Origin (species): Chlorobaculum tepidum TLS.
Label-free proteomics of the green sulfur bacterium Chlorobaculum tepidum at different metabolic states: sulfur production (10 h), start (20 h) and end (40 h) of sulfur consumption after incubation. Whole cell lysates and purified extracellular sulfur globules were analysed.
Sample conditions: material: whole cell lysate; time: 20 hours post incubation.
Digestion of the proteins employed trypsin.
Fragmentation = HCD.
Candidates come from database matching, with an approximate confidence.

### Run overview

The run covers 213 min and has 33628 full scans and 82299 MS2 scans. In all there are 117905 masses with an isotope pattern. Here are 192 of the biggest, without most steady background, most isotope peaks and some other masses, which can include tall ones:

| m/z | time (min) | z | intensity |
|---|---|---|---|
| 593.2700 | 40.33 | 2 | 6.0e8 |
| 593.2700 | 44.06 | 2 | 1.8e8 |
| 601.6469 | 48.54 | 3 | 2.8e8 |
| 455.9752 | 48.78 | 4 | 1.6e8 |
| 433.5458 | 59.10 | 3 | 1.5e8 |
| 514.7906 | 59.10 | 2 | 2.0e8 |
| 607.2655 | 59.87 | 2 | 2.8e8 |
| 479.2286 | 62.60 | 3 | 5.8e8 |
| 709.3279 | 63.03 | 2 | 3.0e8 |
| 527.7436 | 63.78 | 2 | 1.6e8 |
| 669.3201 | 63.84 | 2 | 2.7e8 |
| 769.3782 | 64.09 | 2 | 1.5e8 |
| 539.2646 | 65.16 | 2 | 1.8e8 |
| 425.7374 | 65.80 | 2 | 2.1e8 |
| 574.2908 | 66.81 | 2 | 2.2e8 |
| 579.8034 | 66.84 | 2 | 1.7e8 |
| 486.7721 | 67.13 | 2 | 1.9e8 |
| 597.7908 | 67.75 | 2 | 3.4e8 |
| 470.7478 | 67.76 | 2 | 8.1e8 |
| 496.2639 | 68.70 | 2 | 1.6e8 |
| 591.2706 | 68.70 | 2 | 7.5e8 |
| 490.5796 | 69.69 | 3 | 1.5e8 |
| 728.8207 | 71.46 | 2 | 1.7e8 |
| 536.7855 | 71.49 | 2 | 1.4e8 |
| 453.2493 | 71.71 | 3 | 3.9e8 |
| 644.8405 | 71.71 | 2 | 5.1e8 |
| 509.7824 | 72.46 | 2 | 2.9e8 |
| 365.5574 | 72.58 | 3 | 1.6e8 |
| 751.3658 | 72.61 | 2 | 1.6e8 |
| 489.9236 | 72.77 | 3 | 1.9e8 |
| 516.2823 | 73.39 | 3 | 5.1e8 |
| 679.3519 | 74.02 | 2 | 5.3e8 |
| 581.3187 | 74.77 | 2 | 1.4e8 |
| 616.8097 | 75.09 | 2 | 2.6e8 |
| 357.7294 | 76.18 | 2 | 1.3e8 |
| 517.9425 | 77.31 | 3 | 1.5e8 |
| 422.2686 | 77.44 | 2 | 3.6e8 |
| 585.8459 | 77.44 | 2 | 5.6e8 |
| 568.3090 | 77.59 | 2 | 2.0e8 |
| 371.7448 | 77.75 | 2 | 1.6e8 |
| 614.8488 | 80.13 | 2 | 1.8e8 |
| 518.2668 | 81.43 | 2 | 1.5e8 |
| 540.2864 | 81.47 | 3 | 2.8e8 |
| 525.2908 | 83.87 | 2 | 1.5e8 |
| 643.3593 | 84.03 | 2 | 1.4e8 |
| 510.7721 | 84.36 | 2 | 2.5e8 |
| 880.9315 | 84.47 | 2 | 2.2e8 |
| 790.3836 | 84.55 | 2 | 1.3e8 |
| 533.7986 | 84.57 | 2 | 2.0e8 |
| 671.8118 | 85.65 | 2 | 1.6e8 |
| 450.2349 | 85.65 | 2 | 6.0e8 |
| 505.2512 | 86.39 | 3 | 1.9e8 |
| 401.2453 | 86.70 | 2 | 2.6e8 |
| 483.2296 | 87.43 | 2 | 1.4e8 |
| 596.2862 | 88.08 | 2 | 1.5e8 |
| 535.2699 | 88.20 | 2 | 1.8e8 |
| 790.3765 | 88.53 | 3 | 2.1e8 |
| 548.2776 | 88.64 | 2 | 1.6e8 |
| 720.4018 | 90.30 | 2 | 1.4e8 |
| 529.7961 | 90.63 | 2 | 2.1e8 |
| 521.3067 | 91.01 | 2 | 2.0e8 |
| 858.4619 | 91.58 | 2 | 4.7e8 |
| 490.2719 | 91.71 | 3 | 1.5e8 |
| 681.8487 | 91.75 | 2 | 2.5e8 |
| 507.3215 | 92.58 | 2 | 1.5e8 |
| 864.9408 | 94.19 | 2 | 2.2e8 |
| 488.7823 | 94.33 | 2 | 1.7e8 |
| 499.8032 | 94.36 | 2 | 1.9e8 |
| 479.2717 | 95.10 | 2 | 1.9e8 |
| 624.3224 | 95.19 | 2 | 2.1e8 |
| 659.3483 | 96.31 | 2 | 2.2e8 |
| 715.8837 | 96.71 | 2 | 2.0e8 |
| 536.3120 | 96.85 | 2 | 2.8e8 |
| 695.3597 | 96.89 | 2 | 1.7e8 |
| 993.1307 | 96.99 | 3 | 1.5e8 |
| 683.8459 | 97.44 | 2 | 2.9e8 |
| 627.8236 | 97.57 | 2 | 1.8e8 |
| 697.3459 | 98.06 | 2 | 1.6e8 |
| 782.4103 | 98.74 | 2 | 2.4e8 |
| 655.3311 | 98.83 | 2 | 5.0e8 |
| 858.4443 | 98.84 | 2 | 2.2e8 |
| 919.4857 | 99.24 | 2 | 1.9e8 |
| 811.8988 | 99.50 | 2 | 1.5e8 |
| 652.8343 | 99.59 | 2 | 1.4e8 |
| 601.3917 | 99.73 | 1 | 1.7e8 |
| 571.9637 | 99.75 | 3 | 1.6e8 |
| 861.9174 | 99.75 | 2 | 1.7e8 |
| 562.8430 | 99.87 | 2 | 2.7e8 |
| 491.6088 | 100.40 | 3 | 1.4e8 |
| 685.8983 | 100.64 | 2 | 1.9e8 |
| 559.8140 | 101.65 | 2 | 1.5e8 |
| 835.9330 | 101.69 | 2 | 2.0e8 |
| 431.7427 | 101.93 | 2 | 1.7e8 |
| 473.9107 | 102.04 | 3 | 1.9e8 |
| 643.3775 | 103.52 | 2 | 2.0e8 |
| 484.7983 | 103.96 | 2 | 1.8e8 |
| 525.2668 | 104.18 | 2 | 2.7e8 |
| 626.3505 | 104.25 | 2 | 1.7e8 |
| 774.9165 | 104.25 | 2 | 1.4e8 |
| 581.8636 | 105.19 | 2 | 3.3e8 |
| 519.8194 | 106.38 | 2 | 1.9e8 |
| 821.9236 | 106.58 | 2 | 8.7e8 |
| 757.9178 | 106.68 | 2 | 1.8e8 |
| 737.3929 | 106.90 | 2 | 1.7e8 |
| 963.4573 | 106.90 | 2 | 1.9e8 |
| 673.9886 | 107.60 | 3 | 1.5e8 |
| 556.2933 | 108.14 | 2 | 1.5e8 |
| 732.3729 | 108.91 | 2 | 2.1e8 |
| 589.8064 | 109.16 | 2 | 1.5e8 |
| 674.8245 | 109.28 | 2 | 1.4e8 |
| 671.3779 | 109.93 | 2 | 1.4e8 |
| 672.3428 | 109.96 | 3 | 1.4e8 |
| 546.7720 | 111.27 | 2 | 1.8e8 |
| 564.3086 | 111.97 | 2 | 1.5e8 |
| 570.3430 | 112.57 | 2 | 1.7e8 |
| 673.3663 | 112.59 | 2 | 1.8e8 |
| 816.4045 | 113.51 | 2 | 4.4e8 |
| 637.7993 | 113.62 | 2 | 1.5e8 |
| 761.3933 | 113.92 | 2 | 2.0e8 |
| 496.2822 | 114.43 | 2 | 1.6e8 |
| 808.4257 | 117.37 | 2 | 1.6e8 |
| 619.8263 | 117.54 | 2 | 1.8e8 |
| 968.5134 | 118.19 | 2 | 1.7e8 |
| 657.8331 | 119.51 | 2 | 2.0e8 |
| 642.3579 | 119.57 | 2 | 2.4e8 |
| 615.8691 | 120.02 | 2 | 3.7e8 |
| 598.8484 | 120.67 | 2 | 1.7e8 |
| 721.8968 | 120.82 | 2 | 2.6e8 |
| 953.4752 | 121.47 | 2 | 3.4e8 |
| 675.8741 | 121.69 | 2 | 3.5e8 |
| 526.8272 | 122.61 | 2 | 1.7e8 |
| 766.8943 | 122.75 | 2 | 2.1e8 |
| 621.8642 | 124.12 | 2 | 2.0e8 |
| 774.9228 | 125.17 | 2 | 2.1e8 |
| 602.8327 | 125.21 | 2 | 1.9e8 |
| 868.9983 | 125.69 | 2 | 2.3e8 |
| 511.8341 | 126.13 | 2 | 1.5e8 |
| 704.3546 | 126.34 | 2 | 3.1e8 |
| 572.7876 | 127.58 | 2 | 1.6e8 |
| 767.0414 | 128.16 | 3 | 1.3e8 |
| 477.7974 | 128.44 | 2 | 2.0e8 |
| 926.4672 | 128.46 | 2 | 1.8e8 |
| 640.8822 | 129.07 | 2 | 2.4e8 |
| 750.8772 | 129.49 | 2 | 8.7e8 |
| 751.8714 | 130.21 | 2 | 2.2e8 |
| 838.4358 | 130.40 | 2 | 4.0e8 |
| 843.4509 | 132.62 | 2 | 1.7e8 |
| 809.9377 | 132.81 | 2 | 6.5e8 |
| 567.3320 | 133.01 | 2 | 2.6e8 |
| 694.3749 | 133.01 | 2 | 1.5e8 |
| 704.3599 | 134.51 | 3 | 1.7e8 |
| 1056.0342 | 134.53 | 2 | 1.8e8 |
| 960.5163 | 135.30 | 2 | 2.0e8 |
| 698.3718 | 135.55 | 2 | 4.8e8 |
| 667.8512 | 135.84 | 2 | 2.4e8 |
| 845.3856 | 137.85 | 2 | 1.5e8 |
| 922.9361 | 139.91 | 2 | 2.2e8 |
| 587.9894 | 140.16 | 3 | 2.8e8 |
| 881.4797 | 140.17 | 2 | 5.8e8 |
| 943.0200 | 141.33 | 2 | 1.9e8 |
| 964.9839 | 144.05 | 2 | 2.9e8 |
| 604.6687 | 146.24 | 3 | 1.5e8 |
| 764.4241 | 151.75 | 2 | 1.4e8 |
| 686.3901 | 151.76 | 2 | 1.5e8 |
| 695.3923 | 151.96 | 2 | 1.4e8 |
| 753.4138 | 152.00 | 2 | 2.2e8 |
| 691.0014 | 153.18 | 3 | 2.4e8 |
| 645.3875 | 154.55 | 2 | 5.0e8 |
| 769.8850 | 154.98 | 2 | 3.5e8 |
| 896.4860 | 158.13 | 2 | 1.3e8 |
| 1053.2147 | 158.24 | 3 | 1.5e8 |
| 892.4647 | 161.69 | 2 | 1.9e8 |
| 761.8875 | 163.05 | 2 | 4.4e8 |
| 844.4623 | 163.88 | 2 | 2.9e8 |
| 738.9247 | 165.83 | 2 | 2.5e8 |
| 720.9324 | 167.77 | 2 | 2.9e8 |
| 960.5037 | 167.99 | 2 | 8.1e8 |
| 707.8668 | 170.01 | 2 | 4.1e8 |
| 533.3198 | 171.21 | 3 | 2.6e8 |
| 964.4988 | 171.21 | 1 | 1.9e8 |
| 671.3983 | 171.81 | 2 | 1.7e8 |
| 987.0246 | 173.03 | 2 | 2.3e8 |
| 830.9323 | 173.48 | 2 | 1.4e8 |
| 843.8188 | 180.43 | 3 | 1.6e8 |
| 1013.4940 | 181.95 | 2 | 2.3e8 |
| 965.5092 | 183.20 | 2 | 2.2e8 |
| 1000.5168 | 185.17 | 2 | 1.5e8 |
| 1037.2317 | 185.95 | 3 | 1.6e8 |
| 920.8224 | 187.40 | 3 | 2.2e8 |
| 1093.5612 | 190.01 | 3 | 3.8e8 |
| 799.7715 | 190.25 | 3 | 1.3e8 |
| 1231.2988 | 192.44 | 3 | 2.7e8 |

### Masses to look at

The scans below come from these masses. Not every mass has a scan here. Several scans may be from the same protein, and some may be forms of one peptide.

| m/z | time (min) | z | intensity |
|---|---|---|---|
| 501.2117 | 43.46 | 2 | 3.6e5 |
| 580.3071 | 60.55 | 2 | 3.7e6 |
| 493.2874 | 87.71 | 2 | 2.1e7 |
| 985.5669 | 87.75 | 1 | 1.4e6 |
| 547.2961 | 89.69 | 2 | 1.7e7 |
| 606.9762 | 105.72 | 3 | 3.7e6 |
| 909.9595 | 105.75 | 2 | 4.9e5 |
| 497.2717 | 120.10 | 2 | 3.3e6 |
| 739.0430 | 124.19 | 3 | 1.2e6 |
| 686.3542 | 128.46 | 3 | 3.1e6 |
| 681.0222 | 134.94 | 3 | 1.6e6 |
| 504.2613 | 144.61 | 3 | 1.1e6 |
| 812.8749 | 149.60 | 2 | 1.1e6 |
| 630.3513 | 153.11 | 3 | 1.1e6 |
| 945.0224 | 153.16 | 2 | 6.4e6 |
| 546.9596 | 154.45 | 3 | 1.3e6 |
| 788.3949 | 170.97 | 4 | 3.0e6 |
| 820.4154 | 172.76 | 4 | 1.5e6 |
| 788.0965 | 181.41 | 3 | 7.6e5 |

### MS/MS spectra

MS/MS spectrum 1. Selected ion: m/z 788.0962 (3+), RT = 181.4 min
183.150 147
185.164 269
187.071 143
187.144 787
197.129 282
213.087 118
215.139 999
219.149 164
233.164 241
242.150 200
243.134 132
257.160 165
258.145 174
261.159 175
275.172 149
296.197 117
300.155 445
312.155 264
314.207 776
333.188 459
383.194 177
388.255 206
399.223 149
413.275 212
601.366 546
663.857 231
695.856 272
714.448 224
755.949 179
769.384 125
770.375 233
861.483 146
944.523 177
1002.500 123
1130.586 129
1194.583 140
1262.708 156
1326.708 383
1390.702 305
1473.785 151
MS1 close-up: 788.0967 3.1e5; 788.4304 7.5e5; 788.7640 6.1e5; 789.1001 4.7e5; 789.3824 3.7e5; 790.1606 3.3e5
Fragment matches: 187.071 = GE internal, 187.144 = a2, 197.129 = b2-H2O, 215.139 = b2, 233.164 = IF-CO internal, 242.150 = LQ internal, 243.134 = EI internal, 257.160 = y2-H2O, 258.145 = y2-NH3, 261.159 = IF internal, 275.172 = y2, 296.197 = b3-H2O, 300.155 = LGE internal, 312.155 = PVD internal, 314.207 = b3, 383.194 = PVDA internal, 388.255 = y3, 399.223 = VLGE internal, 413.275 = b4, 601.366 = y6, 663.857 = y13-CH4SO^2+, 695.856 = y13^2+, 714.448 = y7, 769.384 = y14^2+, 861.483 = y8, 944.523 = y9-CH4SO, 1130.586 = y11-CH4SO, 1194.583 = y11, 1326.708 = y13-CH4SO, 1390.702 = y13
First choice: TLVVLGEIFPVDAM(ox)M(ox)IGGVLQK, 99%
Protein: Chlorophyllide reductase, BchY subunit (bchY, Q8KBG1)

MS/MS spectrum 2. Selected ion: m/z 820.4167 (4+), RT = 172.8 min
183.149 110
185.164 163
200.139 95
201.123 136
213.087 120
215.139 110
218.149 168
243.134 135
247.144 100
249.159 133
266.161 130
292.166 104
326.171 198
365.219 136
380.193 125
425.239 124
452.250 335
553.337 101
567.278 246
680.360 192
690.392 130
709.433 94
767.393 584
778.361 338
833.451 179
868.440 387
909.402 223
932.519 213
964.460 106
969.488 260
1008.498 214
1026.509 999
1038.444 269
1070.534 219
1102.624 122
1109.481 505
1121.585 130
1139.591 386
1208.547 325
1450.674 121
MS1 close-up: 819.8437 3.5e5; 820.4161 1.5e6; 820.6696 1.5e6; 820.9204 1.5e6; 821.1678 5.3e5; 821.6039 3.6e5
Fragment matches: 200.139 = y2-H2O, 201.123 = y2-NH3, 213.087 = PD internal, 215.139 = LE-CO internal, 218.149 = y2, 243.134 = LE internal, 266.161 = HK internal, 292.166 = b2, 326.171 = PDL internal, 365.219 = y3, 380.193 = LEH internal, 425.239 = PDLV internal, 452.250 = y4, 567.278 = y5, 680.360 = y6, 767.393 = y7, 778.361 = b6, 868.440 = y8, 909.402 = b7, 964.460 = b16^2+, 969.488 = y9, 1008.498 = y10-H2O, 1026.509 = y10, 1038.444 = b8, 1070.534 = b18^2+, 1109.481 = b9, 1121.585 = y11-H2O, 1139.591 = y11, 1208.547 = b10, 1450.674 = b12
First choice: KYLEEDMEAVLEHKPDLVIGTTSLDSFAK, 99%
Protein: Chlorophyllide reductase, BchY subunit (bchY, Q8KBG1)

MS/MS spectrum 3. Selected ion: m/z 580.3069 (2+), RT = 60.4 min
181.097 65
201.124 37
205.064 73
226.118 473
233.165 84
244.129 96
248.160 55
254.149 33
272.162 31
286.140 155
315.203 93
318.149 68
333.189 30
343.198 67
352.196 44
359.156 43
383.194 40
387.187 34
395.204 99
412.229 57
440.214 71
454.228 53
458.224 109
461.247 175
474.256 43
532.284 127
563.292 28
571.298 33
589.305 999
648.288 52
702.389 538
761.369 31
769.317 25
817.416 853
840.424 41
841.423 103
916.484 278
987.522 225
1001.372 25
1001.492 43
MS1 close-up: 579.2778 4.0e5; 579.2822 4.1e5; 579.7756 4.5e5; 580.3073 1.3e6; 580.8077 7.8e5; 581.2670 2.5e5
Fragment matches: 226.118 = b3-H2O, 244.129 = b3, 254.149 = TAV-H2O internal, 272.162 = TAV internal, 286.140 = AVD internal, 315.203 = a4, 333.189 = y3, 343.198 = b4, 387.187 = TAVD internal, 440.214 = b5-H2O, 458.224 = b5, 461.247 = y5, 532.284 = y6, 589.305 = y7, 702.389 = y8, 817.416 = y9, 916.484 = y10, 987.522 = y11
First choice: ATAVDIGAGASAR, 99%
Protein: Methylase, putative (CT0964, Q8KDT0)

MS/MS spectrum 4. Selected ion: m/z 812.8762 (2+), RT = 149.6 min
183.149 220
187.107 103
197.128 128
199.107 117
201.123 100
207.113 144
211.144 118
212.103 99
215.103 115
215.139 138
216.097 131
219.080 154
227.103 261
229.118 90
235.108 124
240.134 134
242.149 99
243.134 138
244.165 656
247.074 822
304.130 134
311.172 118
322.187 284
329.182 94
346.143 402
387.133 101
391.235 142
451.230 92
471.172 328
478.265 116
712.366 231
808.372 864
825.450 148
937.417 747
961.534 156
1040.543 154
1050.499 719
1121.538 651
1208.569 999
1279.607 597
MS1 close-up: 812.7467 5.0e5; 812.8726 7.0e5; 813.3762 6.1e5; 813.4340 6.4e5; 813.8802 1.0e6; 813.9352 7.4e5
Fragment matches: 187.107 = DV-CO internal, 215.103 = DV internal, 215.139 = LE-CO internal, 219.080 = a2, 243.134 = LE internal, 247.074 = b2, 322.187 = y2, 329.182 = VASA internal, 346.143 = b3, 451.230 = y3, 808.372 = y6, 937.417 = y7, 1050.499 = y8, 1121.538 = y9, 1208.569 = y10, 1279.607 = y11
First choice: MDVASALEGNWEFR, 99%
Protein: START domain-containing protein (CT1169, Q8KD85)

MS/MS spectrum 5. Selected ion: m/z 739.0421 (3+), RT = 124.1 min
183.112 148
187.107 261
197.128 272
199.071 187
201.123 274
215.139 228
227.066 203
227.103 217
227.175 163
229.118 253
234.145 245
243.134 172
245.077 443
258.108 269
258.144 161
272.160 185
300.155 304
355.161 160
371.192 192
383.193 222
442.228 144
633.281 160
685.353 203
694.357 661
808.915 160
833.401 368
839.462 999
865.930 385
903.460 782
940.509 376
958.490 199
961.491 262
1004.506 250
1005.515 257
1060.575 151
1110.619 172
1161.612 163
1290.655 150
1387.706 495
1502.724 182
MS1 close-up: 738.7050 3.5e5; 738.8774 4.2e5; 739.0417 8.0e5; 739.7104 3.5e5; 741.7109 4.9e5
Fragment matches: 258.108 = GEA internal, 272.160 = a3, 300.155 = b3, 371.192 = b4, 633.281 = y5, 685.353 = y12-H2O^2+, 694.357 = y12^2+, 833.401 = y7, 865.930 = y15^2+, 961.491 = y8, 1161.612 = y10, 1290.655 = y11, 1387.706 = y12, 1502.724 = y13
First choice: IGEALDLDPETVKTVAEEER with an M+1 precursor, 99%
Protein: Chlorophyllide reductase, BchY subunit (bchY, Q8KBG1)

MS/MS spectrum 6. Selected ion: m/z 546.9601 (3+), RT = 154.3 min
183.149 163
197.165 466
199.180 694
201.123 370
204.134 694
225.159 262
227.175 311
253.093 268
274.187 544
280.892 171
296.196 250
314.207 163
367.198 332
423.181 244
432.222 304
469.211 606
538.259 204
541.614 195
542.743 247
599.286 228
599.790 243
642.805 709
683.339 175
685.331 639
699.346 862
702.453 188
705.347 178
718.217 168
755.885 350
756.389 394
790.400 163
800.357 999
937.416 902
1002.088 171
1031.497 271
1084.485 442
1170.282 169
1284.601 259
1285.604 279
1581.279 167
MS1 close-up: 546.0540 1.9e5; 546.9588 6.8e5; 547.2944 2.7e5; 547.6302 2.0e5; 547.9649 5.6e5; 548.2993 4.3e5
Fragment matches: 199.180 = LI-CO internal, 201.123 = IS internal, 204.134 = y2, 225.159 = b2-NH3, 227.175 = LI internal, 253.093 = HD internal, 296.196 = LIS-H2O internal, 314.207 = LIS internal, 367.198 = y3, 469.211 = y8^2+, 538.259 = y5, 542.743 = y9^2+, 599.286 = y10^2+, 599.790 = y10^2+ 13C, 642.805 = y11^2+, 685.331 = y6, 699.346 = y12^2+, 702.453 = b6, 755.885 = y13^2+, 756.389 = y13^2+ 13C, 800.357 = y7, 937.416 = y8, 1084.485 = y9, 1284.601 = y11, 1285.604 = y11 13C
First choice: KLISLFHDFGNYGK, 99%
Protein: START domain-containing protein (CT1169, Q8KD85)

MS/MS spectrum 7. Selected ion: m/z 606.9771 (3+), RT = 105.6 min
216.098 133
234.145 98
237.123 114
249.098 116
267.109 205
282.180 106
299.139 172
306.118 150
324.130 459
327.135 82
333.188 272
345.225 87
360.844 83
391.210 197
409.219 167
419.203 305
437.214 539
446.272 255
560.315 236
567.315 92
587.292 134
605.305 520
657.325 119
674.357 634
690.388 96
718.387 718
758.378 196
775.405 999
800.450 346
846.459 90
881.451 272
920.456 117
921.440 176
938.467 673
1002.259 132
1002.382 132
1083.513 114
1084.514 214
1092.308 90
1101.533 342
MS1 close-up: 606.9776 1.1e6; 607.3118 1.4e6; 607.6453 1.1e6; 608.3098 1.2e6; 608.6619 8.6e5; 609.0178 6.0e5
Fragment matches: 216.098 = TN internal, 249.098 = b2-H2O, 267.109 = b2, 282.180 = IPA internal, 299.139 = YY-CO internal, 306.118 = b3-H2O, 324.130 = b3, 327.135 = YY internal, 333.188 = y3, 409.219 = a4, 419.203 = b4-H2O, 437.214 = b4, 446.272 = y4, 560.315 = y5, 587.292 = b6-H2O, 605.305 = b6, 657.325 = y6-NH3, 674.357 = y6, 690.388 = a7, 718.387 = b7, 758.378 = y7-NH3, 775.405 = y7, 881.451 = b8, 920.456 = y8-H2O, 921.440 = y8-NH3, 938.467 = y8, 1083.513 = y9-H2O, 1084.514 = y9-NH3, 1101.533 = y9
First choice: EHGIPAIYYTNNISAR, 99%
Protein: Chlorophyllide reductase, BchY subunit (bchY, Q8KBG1)

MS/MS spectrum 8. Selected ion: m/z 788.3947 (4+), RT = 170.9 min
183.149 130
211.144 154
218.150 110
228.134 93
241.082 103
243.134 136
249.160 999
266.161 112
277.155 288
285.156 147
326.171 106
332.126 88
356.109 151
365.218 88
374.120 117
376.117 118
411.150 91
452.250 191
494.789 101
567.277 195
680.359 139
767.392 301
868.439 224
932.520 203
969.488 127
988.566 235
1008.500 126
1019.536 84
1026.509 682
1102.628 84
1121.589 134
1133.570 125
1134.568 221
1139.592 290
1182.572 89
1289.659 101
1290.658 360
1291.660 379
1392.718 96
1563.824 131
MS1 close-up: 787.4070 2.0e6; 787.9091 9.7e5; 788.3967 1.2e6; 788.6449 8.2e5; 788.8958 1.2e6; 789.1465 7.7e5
Against scan 2, the neutral mass is about 128.09 Da lighter. Shared peaks include scan 2's y4, y5, y6, y7, y8, y9, y10 and y11.
Fragment matches: 218.150 = y2, 243.134 = LE internal, 249.160 = a2, 266.161 = HK internal, 277.155 = b2, 326.171 = PDL internal, 332.126 = MEA internal, 356.109 = EED-H2O internal, 365.218 = y3, 374.120 = EED internal, 376.117 = EDM internal, 452.250 = y4, 567.277 = y5, 680.359 = y6, 767.392 = y7, 868.439 = y8, 969.488 = y9, 1008.500 = y10-H2O, 1026.509 = y10, 1121.589 = y11-H2O, 1139.592 = y11, 1563.824 = y15
First choice: YLEEDMEAVLEHKPDLVIGTTSLDSFAK, 90%
Protein: Chlorophyllide reductase, BchY subunit (bchY, Q8KBG1)

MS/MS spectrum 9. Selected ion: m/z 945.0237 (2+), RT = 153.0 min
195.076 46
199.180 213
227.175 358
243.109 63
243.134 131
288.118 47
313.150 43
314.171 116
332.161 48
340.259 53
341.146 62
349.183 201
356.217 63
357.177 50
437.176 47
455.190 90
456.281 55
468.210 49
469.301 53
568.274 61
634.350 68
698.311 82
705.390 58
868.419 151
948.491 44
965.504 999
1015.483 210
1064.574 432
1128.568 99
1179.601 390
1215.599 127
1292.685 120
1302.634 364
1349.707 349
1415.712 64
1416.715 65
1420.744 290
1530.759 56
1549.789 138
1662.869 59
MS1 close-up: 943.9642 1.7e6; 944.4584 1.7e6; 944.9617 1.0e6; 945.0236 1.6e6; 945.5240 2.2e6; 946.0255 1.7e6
Fragment matches: 199.180 = a2, 227.175 = b2, 243.134 = LE internal, 314.171 = LEA internal, 332.161 = PYA internal, 340.259 = b3, 356.217 = LLE internal, 357.177 = AGLD internal, 469.301 = b4, 634.350 = y6, 705.390 = y7, 965.504 = y9, 1064.574 = y10, 1179.601 = y11, 1292.685 = y12, 1349.707 = y13, 1420.744 = y14, 1549.789 = y15, 1662.869 = y16
First choice: LLLEAGLDVPYASTSIAR, 99%
Protein: Chlorophyllide reductase, BchY subunit (bchY, Q8KBG1)

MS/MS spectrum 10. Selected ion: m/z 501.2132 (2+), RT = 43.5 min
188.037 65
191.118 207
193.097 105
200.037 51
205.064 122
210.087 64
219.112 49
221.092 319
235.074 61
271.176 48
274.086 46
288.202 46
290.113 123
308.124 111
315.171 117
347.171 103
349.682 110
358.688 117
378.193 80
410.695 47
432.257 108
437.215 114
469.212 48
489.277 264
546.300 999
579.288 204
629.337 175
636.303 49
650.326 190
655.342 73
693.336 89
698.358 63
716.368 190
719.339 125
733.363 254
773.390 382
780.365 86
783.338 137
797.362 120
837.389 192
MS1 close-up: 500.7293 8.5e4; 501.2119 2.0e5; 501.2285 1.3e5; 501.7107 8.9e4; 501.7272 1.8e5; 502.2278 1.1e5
Fragment matches: 205.064 = b2, 469.212 = precursor-CH4SO^2+, 579.288 = y5, 650.326 = y6, 733.363 = y7-CH4SO, 797.362 = y7
First choice: GM(ox)M(ox)AGFAER, 90%
Protein: Chlorophyllide reductase, BchY subunit (bchY, Q8KBG1)

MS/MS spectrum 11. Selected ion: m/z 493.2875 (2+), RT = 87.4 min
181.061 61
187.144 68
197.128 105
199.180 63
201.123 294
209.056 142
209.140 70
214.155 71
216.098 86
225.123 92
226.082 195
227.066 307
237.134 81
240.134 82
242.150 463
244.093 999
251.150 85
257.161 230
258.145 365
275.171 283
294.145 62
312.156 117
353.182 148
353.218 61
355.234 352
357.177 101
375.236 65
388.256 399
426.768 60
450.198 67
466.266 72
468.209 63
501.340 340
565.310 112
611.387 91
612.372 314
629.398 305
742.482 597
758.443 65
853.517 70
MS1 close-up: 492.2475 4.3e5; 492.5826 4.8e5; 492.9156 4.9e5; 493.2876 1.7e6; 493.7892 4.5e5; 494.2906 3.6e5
Fragment matches: 214.155 = QL-CO internal, 216.098 = a2, 226.082 = b2-H2O, 227.066 = b2-NH3, 242.150 = QL internal, 244.093 = b2, 257.161 = y2-H2O, 258.145 = y2-NH3, 275.171 = y2, 355.234 = LQL internal, 357.177 = b3, 388.256 = y3, 468.209 = b4-NH3, 501.340 = y4, 612.372 = y5-NH3, 629.398 = y5, 742.482 = y6, 853.517 = y7-NH3
First choice: DQLQLLQK, 99%
Protein: Pentapeptide repeat family protein (CT2067, Q8KAT8)

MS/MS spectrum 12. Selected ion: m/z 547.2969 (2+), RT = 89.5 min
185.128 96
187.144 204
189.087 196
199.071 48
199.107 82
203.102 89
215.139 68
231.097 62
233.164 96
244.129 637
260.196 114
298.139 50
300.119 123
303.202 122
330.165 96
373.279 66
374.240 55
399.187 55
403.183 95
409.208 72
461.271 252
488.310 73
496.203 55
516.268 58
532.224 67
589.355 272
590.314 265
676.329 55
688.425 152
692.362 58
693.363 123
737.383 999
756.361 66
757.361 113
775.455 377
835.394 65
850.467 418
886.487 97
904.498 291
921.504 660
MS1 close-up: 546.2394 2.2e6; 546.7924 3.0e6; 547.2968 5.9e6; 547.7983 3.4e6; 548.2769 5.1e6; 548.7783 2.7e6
Fragment matches: 185.128 = AL internal, 244.129 = b3, 303.202 = y3, 374.240 = y4, 461.271 = y5, 590.314 = y6, 737.383 = y7, 850.467 = y8, 921.504 = y9
First choice: TAALFESAGVK, 99%
Protein: Chlorophyllide reductase, BchY subunit (bchY, Q8KBG1)
Another precursor seems to contribute: STESVTDIIK/2 at m/z 546.79, with 189.087 = b2, 260.196 = y2, 373.279 = y3, 488.310 = y4, 589.355 = y5, 688.425 = y6, 775.455 = y7, 904.498 = y8

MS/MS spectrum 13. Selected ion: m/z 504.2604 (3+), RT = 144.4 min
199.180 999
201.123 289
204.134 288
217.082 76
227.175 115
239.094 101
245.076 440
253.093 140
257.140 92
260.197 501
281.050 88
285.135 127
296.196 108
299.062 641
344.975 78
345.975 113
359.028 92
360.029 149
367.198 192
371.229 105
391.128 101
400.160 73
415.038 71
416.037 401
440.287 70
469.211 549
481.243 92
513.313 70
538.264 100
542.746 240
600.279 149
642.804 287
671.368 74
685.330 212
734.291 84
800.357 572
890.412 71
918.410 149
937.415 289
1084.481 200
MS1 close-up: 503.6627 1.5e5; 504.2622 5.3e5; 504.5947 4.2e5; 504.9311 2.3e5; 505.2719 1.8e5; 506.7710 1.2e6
Against scan 6, this peptide measures about 128.10 Da lighter. Recurring here: scan 6's y5, y6, y7, y8, y8^2+, y9, y9^2+ and y11^2+.
Fragment matches: 199.180 = a2, 201.123 = IS internal, 204.134 = y2, 227.175 = b2, 253.093 = HD internal, 257.140 = FH-CO internal, 285.135 = FH internal, 296.196 = b3-H2O, 367.198 = y3, 400.160 = FHD internal, 469.211 = y8^2+, 481.243 = y4, 538.264 = y5, 542.746 = y9^2+, 642.804 = y11^2+, 685.330 = y6, 800.357 = y7, 937.415 = y8, 1084.481 = y9
First choice: LISLFHDFGNYGK, 99%
Protein: START domain-containing protein (CT1169, Q8KD85)

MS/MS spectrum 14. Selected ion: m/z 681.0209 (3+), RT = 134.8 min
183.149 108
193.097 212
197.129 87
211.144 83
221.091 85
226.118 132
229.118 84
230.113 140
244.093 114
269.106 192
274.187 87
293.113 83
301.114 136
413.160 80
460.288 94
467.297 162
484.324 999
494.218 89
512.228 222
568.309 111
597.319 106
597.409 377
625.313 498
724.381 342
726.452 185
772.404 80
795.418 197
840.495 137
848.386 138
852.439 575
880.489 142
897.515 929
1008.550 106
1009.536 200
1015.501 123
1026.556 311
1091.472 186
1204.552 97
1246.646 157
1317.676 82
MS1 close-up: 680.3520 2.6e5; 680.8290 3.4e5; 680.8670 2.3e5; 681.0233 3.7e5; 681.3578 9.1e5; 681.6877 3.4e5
Fragment matches: 183.149 = LP-CO internal, 193.097 = GY-CO internal, 211.144 = LP internal, 221.091 = GY internal, 244.093 = NE internal, 269.106 = b2, 274.187 = y2, 293.113 = YE internal, 301.114 = EGN internal, 413.160 = b4, 467.297 = y4-NH3, 484.324 = y4, 494.218 = b5-H2O, 512.228 = b5, 597.319 = a6, 597.409 = y5, 625.313 = b6, 724.381 = b7, 726.452 = y6, 795.418 = b8, 840.495 = y7, 852.439 = b9, 880.489 = y8-NH3, 897.515 = y8, 1008.550 = y9-H2O, 1009.536 = y9-NH3, 1015.501 = b10, 1026.556 = y9, 1246.646 = y11, 1317.676 = y12
First choice: MHGSVIVAGYEGNELPLVR, 99%
Protein: Chlorophyllide reductase, BchY subunit (bchY, Q8KBG1)

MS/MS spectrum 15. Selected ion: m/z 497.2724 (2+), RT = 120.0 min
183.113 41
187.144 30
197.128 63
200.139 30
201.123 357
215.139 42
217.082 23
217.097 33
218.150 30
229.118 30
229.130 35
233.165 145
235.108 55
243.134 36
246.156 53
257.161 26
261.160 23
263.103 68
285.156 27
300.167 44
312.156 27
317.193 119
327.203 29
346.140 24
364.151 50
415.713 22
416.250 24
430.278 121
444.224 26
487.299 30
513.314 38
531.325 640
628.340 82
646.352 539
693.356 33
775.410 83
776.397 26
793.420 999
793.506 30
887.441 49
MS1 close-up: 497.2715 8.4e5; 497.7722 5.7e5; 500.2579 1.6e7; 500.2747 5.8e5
Fragment matches: 183.113 = b2-H2O, 187.144 = TL-CO internal, 197.128 = TL-H2O internal, 201.123 = b2, 215.139 = TL internal, 217.082 = DT internal, 229.130 = y2-NH3, 233.165 = LF-CO internal, 235.108 = FD-CO internal, 246.156 = y2, 257.161 = y5-H2O^2+, 261.160 = LF internal, 263.103 = FD internal, 300.167 = y3-NH3, 317.193 = y3, 346.140 = FDT-H2O internal, 364.151 = FDT internal, 430.278 = y4, 513.314 = y5-H2O, 531.325 = y5, 628.340 = y6-H2O, 646.352 = y6, 775.410 = y7-H2O, 776.397 = y7-NH3, 793.420 = y7
First choice: SLFDTLAAR, 99%
Protein: Methylase, putative (CT0964, Q8KDT0)

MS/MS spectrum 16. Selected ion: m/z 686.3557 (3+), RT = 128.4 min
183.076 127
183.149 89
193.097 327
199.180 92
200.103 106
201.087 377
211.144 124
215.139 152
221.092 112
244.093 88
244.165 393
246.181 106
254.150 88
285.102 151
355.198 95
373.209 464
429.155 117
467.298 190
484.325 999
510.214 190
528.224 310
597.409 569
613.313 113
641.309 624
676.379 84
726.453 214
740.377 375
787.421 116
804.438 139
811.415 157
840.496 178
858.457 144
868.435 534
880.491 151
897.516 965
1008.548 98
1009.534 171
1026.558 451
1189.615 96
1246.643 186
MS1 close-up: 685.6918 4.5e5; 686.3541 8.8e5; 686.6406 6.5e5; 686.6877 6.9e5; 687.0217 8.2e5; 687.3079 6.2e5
Compared with scan 14, the neutral mass is about 16.00 Da heavier. Shared peaks include that scan's y4, y5, y6, y7, y8, y9 and y11. Shifted by that mass: that scan's b4 to 429.155, b5 to 528.224, b6 to 641.309, b7 to 740.377, b8 to 811.415.
Fragment matches: 183.149 = LP-CO internal, 193.097 = GY-CO internal, 211.144 = LP internal, 221.092 = GY internal, 244.093 = NE internal, 285.102 = b2, 429.155 = b4, 467.298 = y4-NH3, 484.325 = y4, 510.214 = b5-H2O, 528.224 = b5, 597.409 = y5, 613.313 = a6, 641.309 = b6, 676.379 = b7-CH4SO, 726.453 = y6, 740.377 = b7, 804.438 = b9-CH4SO, 811.415 = b8, 840.496 = y7, 868.435 = b9, 880.491 = y8-NH3, 897.516 = y8, 1008.548 = y9-H2O, 1009.534 = y9-NH3, 1026.558 = y9, 1189.615 = y10, 1246.643 = y11
First choice: M(ox)HGSVIVAGYEGNELPLVR, 99%
Protein: Chlorophyllide reductase, BchY subunit (bchY, Q8KBG1)

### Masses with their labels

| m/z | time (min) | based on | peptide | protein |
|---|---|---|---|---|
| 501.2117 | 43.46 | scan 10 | GM(ox)M(ox)AGFAER | bchY |
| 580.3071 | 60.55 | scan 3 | ATAVDIGAGASAR | Methylase, putative (Q8KDT0) |
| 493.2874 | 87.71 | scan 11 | DQLQLLQK | Pentapeptide repeat family protein (Q8KAT8) |
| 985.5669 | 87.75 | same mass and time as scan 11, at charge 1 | DQLQLLQK | Pentapeptide repeat family protein (Q8KAT8) |
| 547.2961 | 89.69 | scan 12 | TAALFESAGVK | bchY |
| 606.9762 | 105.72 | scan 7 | EHGIPAIYYTNNISAR | bchY |
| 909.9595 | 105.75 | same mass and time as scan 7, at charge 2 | EHGIPAIYYTNNISAR | bchY |
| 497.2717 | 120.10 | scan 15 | SLFDTLAAR | Methylase, putative (Q8KDT0) |
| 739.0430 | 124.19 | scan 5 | IGEALDLDPETVKTVAEEER with an M+1 precursor | bchY |
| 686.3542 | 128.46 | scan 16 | M(ox)HGSVIVAGYEGNELPLVR | bchY |
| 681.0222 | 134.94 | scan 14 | MHGSVIVAGYEGNELPLVR | bchY |
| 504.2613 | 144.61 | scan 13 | LISLFHDFGNYGK | START domain-containing protein (Q8KD85) |
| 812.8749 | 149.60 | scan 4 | MDVASALEGNWEFR | START domain-containing protein (Q8KD85) |
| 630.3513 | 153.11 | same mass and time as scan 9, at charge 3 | LLLEAGLDVPYASTSIAR | bchY |
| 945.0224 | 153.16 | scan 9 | LLLEAGLDVPYASTSIAR | bchY |
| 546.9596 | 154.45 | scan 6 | KLISLFHDFGNYGK | START domain-containing protein (Q8KD85) |
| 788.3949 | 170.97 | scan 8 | YLEEDMEAVLEHKPDLVIGTTSLDSFAK | bchY |
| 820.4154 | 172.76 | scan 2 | KYLEEDMEAVLEHKPDLVIGTTSLDSFAK | bchY |
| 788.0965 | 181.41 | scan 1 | TLVVLGEIFPVDAM(ox)M(ox)IGGVLQK | bchY |

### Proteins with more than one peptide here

- Scans 1, 2, 5, 7, 8, 9, 10, 12, 14 and 16: 9 peptides of Chlorophyllide reductase, BchY subunit (bchY, Q8KBG1). These scans cover residues 150-171, 207-217, 236-255, 260-305 and 327-371 of its 407 residues.
- Scans 3 and 15: 2 peptides of Methylase, putative (CT0964, Q8KDT0). These scans cover residues 31-39 and 84-96 of its 184 residues.
- Scans 4, 6 and 13: 3 peptides of START domain-containing protein (CT1169, Q8KD85). These scans cover residues 1-14 and 47-60 of its 212 residues.